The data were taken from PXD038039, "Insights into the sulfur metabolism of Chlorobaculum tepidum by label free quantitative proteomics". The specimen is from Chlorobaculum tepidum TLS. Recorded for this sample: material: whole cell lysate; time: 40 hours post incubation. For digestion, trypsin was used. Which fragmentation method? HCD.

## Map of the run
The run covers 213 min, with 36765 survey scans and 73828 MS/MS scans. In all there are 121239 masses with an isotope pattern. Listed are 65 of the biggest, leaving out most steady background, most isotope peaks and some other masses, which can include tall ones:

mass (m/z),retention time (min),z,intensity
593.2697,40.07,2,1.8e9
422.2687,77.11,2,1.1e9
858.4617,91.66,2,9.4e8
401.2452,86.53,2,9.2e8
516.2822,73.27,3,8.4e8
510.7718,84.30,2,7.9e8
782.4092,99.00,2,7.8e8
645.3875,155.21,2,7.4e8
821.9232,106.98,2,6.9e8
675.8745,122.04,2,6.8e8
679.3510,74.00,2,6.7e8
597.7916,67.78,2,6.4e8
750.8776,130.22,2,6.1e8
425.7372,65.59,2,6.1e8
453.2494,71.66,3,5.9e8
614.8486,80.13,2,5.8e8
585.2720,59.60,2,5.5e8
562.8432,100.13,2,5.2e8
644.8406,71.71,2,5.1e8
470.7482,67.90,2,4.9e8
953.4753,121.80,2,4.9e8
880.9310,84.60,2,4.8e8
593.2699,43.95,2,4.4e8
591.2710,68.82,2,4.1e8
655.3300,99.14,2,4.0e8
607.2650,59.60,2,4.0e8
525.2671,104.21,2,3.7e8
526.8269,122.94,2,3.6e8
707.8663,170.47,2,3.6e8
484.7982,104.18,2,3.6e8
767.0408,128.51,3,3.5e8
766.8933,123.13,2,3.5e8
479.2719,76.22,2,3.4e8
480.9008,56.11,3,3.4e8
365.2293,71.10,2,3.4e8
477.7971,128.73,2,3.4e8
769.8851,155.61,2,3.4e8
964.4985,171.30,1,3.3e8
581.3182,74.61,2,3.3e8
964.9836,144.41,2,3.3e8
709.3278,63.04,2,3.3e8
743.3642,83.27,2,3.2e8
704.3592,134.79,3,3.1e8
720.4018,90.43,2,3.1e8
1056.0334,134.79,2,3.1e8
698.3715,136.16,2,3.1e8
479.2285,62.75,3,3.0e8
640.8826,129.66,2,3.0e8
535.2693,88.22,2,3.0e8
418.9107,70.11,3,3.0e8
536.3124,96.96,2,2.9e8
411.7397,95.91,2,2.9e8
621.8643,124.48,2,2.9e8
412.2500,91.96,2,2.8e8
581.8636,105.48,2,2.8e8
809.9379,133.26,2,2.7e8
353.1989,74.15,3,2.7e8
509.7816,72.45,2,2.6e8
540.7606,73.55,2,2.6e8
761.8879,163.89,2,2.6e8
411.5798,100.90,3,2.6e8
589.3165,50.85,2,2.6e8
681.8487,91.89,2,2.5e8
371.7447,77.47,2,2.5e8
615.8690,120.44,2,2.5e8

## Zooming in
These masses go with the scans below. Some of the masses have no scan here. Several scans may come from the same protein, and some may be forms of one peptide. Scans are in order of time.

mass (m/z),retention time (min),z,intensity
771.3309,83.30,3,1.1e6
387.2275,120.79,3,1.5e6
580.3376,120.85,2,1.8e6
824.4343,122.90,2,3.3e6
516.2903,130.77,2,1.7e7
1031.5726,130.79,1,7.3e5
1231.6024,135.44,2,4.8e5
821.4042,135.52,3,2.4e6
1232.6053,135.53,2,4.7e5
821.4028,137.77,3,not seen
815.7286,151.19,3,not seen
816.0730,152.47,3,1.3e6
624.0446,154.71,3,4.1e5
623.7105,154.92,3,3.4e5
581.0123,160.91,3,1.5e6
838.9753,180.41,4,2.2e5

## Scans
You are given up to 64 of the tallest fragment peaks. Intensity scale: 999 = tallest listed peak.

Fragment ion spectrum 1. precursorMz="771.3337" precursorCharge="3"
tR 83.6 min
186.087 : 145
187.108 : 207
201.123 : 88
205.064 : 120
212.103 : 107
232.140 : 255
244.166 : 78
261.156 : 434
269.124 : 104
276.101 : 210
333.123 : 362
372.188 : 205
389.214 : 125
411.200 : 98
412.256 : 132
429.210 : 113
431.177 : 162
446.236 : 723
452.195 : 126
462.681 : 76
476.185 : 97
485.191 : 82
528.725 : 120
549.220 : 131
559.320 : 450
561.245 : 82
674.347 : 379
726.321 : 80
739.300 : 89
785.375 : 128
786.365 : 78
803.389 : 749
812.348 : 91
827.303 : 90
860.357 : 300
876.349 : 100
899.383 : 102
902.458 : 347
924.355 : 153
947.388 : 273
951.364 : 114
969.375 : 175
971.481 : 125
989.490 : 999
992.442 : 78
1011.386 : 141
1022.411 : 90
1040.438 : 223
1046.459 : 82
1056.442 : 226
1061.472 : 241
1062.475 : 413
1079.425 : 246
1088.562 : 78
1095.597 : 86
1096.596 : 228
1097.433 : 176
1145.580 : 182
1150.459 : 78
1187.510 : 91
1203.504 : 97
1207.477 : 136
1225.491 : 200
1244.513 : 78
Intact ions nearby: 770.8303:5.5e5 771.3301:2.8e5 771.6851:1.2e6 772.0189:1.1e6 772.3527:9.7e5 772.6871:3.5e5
What each peak is: none made
Peptide candidates: unidentified
A peptide near this m/z would explain some peaks: AGYGSGM(ox)GGGTGAGAGVSVEDIGQGGK (3+), giving y3 at 261.156, y4 at 389.214, y5 at 446.236, y6 at 559.320, y7 at 674.347, y8 at 803.389, y9 at 902.458, b12 at 969.375, y10 at 989.490, y11 at 1088.562, b14 at 1097.433, y12 at 1145.580, b16 at 1225.491

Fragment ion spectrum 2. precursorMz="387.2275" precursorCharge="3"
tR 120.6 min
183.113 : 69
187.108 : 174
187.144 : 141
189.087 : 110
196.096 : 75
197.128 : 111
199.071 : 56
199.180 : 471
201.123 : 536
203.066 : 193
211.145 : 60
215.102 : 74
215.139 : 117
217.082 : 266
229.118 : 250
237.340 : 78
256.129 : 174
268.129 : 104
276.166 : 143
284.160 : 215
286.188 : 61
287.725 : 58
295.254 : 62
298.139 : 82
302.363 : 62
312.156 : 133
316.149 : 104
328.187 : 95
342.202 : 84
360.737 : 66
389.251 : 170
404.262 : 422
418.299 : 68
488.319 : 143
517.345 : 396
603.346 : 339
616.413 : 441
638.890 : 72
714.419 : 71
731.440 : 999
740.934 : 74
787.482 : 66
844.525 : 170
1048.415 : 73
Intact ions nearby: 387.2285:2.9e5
What each peak is: y3 at 404.262, y4 at 517.345, y5 at 616.413, y6 at 731.440, y7 at 844.525, b2 at 203.066, b3 at 316.149, y2-NH3 at 286.188, y6-NH3 at 714.419, b3-H2O at 298.139, int(IDV) at 328.187, int(DLI) at 342.202
Peptide candidates:
* SDLIDVLTRK (confidence 99%)

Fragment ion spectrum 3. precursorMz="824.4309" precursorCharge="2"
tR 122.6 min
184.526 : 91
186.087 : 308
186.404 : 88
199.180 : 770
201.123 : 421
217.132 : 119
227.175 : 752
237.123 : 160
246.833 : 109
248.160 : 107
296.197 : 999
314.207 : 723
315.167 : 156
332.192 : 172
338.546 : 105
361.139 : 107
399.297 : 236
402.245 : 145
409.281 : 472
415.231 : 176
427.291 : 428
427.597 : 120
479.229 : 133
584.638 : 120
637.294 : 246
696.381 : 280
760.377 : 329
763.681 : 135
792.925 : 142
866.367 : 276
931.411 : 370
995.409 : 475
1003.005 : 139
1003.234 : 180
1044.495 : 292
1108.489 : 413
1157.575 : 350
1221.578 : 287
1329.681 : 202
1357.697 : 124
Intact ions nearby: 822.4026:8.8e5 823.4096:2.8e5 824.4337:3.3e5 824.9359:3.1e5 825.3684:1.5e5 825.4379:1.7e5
What each peak is: y3 at 332.192, y4 at 479.229, y6 at 637.294, y8 at 866.367, y9 at 995.409, y10 at 1108.489, y11 at 1221.578, b2 at 227.175, b3 at 314.207, b4 at 427.291, y2-NH3 at 201.123, y3-NH3 at 315.167, y4-CH4SO at 415.231, y9-CH4SO at 931.411, y10-CH4SO at 1044.495, y11-CH4SO at 1157.575, y13-CH4SO at 1357.697, b3-H2O at 296.197, b4-H2O at 409.281, a2 at 199.180, a4 at 399.297, int(NA) at 186.087
Peptide candidates:
* ILSILIENDSAM(ox)NAK (confidence 99%)

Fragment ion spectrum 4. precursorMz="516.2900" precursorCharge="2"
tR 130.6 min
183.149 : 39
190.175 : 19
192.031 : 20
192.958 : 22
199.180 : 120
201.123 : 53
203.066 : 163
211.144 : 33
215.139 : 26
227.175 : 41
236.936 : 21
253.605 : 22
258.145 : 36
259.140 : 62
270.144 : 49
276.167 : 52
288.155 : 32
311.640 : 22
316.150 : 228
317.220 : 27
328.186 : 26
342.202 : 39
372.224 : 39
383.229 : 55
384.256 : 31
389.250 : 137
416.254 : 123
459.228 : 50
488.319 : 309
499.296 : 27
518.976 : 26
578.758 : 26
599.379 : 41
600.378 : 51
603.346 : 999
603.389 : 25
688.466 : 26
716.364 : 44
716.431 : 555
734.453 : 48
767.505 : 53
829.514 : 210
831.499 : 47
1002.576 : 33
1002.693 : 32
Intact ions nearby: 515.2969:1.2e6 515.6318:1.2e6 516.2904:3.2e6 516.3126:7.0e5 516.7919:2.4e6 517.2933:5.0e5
Relative to scan 2, the neutral mass is about 128.10 Da lighter. Recurring here: that scan's b2 and b3. Moved by the same mass: that scan's y3 to 276.167 (y2 here), y4 to 389.250 (y3 here), y5 to 488.319 (y4 here), y6 to 603.346 (y5 here), y7 to 716.431 (y6 here).
What each peak is: y2 at 276.167, y3 at 389.250, y4 at 488.319, y5 at 603.346, y6 at 716.431, y7 at 829.514, b2 at 203.066, b3 at 316.150, y2-NH3 at 259.140, y3-NH3 at 372.224, a3 at 288.155, int(LI-CO) at 199.180, int(LT) at 215.139, int(LI) at 227.175, int(IDV) at 328.186, int(DLI) at 342.202
Peptide candidates:
* SDLIDVLTR (confidence 99%)

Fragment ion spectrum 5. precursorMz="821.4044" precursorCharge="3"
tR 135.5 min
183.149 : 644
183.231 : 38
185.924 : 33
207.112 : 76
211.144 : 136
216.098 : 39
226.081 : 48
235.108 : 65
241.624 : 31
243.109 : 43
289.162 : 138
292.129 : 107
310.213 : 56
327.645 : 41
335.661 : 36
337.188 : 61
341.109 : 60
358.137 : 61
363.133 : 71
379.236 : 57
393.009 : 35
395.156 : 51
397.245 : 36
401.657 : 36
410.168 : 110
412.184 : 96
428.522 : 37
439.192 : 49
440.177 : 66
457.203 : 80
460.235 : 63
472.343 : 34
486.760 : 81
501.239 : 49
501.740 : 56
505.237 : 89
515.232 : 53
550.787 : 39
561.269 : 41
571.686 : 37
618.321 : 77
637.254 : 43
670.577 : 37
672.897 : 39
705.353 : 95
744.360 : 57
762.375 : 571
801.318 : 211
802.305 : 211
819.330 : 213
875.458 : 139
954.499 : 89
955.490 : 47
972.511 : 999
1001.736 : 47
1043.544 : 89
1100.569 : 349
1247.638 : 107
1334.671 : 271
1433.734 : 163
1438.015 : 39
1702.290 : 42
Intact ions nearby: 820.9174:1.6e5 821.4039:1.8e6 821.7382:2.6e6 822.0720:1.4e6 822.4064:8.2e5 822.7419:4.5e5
What each peak is: y2 at 289.162, y4 at 505.237, y5 at 618.321, y6 at 705.353, y7 at 762.375, y8 at 875.458, y9 at 972.511, y9++ at 486.760, y10 at 1043.544, y11 at 1100.569, y11++ at 550.787, y12 at 1247.638, y13 at 1334.671, y14 at 1433.734, b2 at 243.109, b3 at 358.137, b4 at 457.203, b7 at 819.330, y7-H2O at 744.360, y9-H2O at 954.499, y9-NH3 at 955.490, b2-NH3 at 226.081, b3-NH3 at 341.109, b4-H2O at 439.192, b4-NH3 at 440.177, b7-H2O at 801.318, b7-NH3 at 802.305, int(PI-CO) at 183.149, int(SF-CO) at 207.112, int(PI) at 211.144, int(SQ) at 216.098, int(SF) at 235.108, int(SFG) at 292.129, int(PIV) at 310.213, int(SQM(ox)) at 363.133, int(PIVS) at 397.245
Peptide candidates:
* QNDVSQM(ox)PIVSFGAPIGSISENR (confidence 99%)

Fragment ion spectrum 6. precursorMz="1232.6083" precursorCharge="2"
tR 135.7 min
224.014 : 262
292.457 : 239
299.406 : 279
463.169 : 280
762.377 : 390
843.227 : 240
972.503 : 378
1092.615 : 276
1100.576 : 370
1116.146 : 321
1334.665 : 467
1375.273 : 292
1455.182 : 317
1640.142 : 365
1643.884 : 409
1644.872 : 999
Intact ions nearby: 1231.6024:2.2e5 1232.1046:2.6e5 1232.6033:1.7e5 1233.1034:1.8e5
What each peak is: y7 at 762.377, y9 at 972.503, y11 at 1100.576, y13 at 1334.665, y16 at 1643.884
Peptide candidates:
* QNDVSQM(ox)PIVSFGAPIGSISENR isolated at M+2 (confidence 60%)
* something else (confidence 40%)

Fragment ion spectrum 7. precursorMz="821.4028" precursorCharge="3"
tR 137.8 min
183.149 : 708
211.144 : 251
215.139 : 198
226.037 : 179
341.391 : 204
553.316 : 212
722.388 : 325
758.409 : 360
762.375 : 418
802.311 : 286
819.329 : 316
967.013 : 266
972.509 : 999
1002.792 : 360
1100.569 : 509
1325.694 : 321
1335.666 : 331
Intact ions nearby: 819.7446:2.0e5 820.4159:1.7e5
The same precursor as scan 5, but 2 min later. Recurring here: scan 5's b7, y7, y9 and y11.
What each peak is: y7 at 762.375, y9 at 972.509, y11 at 1100.569, b7 at 819.329, b7-NH3 at 802.311, int(PI-CO) at 183.149, int(PI) at 211.144
Peptide candidates:
* QNDVSQM(ox)PIVSFGAPIGSISENR (confidence 60%)
* something else (confidence 40%)

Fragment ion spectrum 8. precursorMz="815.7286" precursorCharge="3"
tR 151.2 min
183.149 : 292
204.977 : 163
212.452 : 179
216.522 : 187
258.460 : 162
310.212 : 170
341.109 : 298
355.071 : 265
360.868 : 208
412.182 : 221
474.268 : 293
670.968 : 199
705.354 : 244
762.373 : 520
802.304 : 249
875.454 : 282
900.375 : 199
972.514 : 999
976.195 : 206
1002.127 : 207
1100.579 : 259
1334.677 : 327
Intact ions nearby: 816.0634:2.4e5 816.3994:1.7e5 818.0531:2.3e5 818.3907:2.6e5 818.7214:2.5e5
Relative to scan 5, this peptide measures about 17.03 Da lighter. Shared peaks include that scan's y6, y7, y8, y9, y11 and y13. Moved by the same mass: that scan's b3 to 341.109, b7 to 802.304.
What each peak is: y6 at 705.354, y7 at 762.373, y8 at 875.454, y9 at 972.514, y11 at 1100.579, y13 at 1334.677, b3 at 341.109, b7 at 802.304, int(PIV) at 310.212
Peptide candidates:
* (pyro)-QNDVSQM(ox)PIVSFGAPIGSISENR (confidence 90%)

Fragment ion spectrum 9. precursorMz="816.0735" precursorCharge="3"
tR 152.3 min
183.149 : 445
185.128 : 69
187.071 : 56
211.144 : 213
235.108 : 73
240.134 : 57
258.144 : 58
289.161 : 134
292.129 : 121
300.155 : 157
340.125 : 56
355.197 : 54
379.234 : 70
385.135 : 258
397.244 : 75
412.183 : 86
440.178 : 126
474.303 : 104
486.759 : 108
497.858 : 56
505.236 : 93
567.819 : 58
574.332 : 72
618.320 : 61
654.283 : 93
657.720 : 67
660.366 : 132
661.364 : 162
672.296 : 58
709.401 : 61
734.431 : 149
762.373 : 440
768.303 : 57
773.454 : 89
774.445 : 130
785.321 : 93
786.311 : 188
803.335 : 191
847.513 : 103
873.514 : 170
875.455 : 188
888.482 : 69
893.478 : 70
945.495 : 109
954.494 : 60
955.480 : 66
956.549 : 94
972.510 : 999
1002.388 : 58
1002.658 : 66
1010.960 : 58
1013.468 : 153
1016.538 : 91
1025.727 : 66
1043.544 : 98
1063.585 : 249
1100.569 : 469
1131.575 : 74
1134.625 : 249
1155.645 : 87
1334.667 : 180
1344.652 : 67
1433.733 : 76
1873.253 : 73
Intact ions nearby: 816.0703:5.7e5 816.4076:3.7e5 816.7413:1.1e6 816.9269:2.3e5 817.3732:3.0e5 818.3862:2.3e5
Compared with scan 5, this peptide measures about 15.99 Da lighter. The peaks in common include that scan's y7, y8, y9, y9++, y10, y11, y13 and y14. Moved by the same mass: scan 5's b7 to 803.335.
What each peak is: y2 at 289.161, y4 at 505.236, y5 at 618.320, y7 at 762.373, y8 at 875.455, y9 at 972.510, y9++ at 486.759, y10 at 1043.544, y11 at 1100.569, y13 at 1334.667, y14 at 1433.733, b6 at 672.296, b7 at 803.335, b9 at 1013.468, y9-H2O at 954.494, y9-NH3 at 955.480, b3-H2O at 340.125, b4-NH3 at 440.178, b6-H2O at 654.283, b7-H2O at 785.321, b7-NH3 at 786.311, int(PI-CO) at 183.149, int(PI) at 211.144, int(SF) at 235.108, int(IGS-H2O) at 240.134, int(IGS) at 258.144, int(SFG) at 292.129, int(PIGS) at 355.197, int(PIVS) at 397.244
Peptide candidates:
* QNDVSQMPIVSFGAPIGSISENR (confidence 99%)

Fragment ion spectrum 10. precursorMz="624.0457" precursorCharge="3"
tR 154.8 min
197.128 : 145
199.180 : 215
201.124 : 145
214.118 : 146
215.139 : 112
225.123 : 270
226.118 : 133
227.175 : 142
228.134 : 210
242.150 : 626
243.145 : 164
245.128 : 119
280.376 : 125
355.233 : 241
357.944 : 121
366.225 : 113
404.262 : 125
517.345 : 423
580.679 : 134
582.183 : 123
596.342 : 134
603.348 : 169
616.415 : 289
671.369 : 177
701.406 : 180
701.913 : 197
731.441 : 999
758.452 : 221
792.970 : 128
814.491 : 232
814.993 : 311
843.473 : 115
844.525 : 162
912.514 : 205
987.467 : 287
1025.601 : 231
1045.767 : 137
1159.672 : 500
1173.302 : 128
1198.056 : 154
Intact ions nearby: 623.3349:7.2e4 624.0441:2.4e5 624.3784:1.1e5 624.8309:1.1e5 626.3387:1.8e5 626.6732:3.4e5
What each peak is: y3 at 404.262, y4 at 517.345, y5 at 616.415, y6 at 731.441, y6++ at 366.225, y7 at 844.525, y10 at 1159.672, y12++ at 701.406, y14++ at 814.491, b2 at 242.150, b3 at 355.233, b8 at 912.514, b9 at 1025.601, b2-NH3 at 225.123, int(LT-H2O) at 197.128, int(LI-CO) at 199.180, int(LT) at 215.139, int(LI) at 227.175, int(IN) at 228.134, int(NK) at 243.145, y12++ iso1 at 701.913, y14++ iso1 at 814.993
Peptide candidates:
* LQLINKSDLIDVLTRK isolated at M+1 (confidence 99%)

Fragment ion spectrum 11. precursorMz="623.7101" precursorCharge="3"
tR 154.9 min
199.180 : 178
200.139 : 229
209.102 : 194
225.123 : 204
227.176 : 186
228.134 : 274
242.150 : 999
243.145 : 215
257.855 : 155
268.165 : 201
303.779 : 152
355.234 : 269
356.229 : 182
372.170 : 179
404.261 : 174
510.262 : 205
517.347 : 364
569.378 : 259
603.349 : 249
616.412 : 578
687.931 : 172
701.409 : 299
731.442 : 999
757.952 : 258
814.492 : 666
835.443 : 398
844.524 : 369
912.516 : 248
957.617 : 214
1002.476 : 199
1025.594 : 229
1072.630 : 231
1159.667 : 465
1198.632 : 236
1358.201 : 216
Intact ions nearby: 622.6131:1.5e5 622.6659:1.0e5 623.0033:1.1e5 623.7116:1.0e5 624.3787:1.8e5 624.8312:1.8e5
Compared with scan 2, the neutral mass is about 709.45 Da heavier. Recurring here: scan 2's y3, y4, y5, y6 and y7. Shifted by that mass: that scan's b2 to 912.516 (b8 here), b3 to 1025.594 (b9 here).
What each peak is: y3 at 404.261, y4 at 517.347, y5 at 616.412, y6 at 731.442, y7 at 844.524, y8 at 957.617, y9 at 1072.630, y10 at 1159.667, y12++ at 701.409, y13++ at 757.952, y14++ at 814.492, b2 at 242.150, b3 at 355.234, b8 at 912.516, b9 at 1025.594, b2-NH3 at 225.123, int(LI-CO) at 199.180, int(IN-CO) at 200.139, int(LI) at 227.176, int(IN) at 228.134, int(NK) at 243.145, int(INK) at 356.229
Peptide candidates:
* LQLINKSDLIDVLTRK (confidence 99%)

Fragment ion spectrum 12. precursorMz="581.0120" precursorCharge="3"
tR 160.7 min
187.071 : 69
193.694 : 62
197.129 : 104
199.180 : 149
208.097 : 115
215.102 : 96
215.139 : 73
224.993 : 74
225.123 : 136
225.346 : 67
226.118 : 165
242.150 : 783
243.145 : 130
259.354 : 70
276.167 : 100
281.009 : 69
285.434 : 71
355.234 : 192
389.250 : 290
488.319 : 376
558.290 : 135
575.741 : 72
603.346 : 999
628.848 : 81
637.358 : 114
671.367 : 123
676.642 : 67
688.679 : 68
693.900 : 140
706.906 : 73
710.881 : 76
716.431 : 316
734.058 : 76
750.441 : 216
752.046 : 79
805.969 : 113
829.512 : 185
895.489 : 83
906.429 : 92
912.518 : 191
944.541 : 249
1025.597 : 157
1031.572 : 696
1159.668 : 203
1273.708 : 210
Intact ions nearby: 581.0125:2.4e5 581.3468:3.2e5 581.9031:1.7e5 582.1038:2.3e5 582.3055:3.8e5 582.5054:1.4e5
Compared with scan 11, the neutral mass is about 128.09 Da lighter. Recurring here: scan 11's b2, b3, b8 and b9. Shifted by that mass: scan 11's y3 to 276.167 (y2 here), y4 to 389.250 (y3 here), y5 to 488.319 (y4 here), y6 to 603.346 (y5 here), y7 to 716.431 (y6 here).
What each peak is: y2 at 276.167, y3 at 389.250, y4 at 488.319, y5 at 603.346, y6 at 716.431, y7 at 829.512, y8 at 944.541, y9 at 1031.572, y10 at 1159.668, y11 at 1273.708, y11++ at 637.358, y12++ at 693.900, y13++ at 750.441, b2 at 242.150, b3 at 355.234, b8 at 912.518, b9 at 1025.597, y11-NH3++ at 628.848, b2-NH3 at 225.123, b8-NH3 at 895.489, int(LT-H2O) at 197.129, int(DV) at 215.102, int(LT) at 215.139, int(NK) at 243.145
Peptide candidates:
* LQLINKSDLIDVLTR (confidence 99%)

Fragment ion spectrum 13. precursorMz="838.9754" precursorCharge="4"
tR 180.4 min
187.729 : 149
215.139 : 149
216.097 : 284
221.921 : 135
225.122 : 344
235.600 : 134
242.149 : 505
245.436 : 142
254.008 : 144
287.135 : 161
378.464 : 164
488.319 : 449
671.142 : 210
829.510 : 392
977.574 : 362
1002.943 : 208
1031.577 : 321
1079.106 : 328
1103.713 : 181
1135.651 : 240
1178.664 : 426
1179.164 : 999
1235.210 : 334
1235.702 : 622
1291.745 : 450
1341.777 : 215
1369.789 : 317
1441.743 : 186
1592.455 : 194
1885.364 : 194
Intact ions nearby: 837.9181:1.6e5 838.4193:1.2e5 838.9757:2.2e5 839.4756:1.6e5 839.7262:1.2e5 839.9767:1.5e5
Against scan 12, this peptide measures about 1611.86 Da heavier. Recurring here: that scan's b2, y4, y7 and y9.
What each peak is: y4 at 488.319, y7 at 829.510, y9 at 1031.577, y17++ at 977.574, y21++ at 1178.664, y22++ at 1235.210, y23++ at 1291.745, y25++ at 1369.789, b2 at 242.149, b2-NH3 at 225.122, int(LT) at 215.139, int(TN) at 216.097, int(TNA) at 287.135, y21++ iso1 at 1179.164, y22++ iso1 at 1235.702
Peptide candidates:
* LQTNASGVLISLSDGRLQLINKSDLIDVLTR (confidence 90%)

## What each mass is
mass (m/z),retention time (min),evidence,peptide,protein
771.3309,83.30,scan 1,unknown,-
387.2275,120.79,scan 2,SDLIDVLTRK,Cysteine synthase/cystathionine beta-synthase family protein (Q8KB68)
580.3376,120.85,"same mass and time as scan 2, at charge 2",SDLIDVLTRK,Cysteine synthase/cystathionine beta-synthase family protein (Q8KB68)
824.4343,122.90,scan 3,ILSILIENDSAM(ox)NAK,Cysteine synthase/cystathionine beta-synthase family protein (Q8KB68)
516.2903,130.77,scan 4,SDLIDVLTR,Cysteine synthase/cystathionine beta-synthase family protein (Q8KB68)
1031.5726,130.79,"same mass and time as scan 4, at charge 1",SDLIDVLTR,Cysteine synthase/cystathionine beta-synthase family protein (Q8KB68)
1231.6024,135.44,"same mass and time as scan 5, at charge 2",QNDVSQM(ox)PIVSFGAPIGSISENR,Cysteine synthase/cystathionine beta-synthase family protein (Q8KB68)
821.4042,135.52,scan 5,QNDVSQM(ox)PIVSFGAPIGSISENR,Cysteine synthase/cystathionine beta-synthase family protein (Q8KB68)
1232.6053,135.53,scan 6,QNDVSQM(ox)PIVSFGAPIGSISENR isolated at M+2 (uncertain),"Cysteine synthase/cystathionine beta-synthase family protein (Q8KB68), if the peptide is right"
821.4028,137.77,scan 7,QNDVSQM(ox)PIVSFGAPIGSISENR (uncertain),"Cysteine synthase/cystathionine beta-synthase family protein (Q8KB68), if the peptide is right"
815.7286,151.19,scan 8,(pyro)-QNDVSQM(ox)PIVSFGAPIGSISENR,Cysteine synthase/cystathionine beta-synthase family protein (Q8KB68)
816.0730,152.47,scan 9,QNDVSQMPIVSFGAPIGSISENR,Cysteine synthase/cystathionine beta-synthase family protein (Q8KB68)
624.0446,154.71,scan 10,LQLINKSDLIDVLTRK isolated at M+1,Cysteine synthase/cystathionine beta-synthase family protein (Q8KB68)
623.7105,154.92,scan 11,LQLINKSDLIDVLTRK,Cysteine synthase/cystathionine beta-synthase family protein (Q8KB68)
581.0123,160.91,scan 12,LQLINKSDLIDVLTR,Cysteine synthase/cystathionine beta-synthase family protein (Q8KB68)
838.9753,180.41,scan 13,LQTNASGVLISLSDGRLQLINKSDLIDVLTR,Cysteine synthase/cystathionine beta-synthase family protein (Q8KB68)

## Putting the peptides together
- Scans 2, 3, 4, 5, 8, 9, 10, 11, 12 and 13: 7 peptides of Cysteine synthase/cystathionine beta-synthase family protein (CT1921, Q8KB68). These scans cover residues 363-400 and 425-456 of its 456 residues. Scans 6 and 7 may belong here too.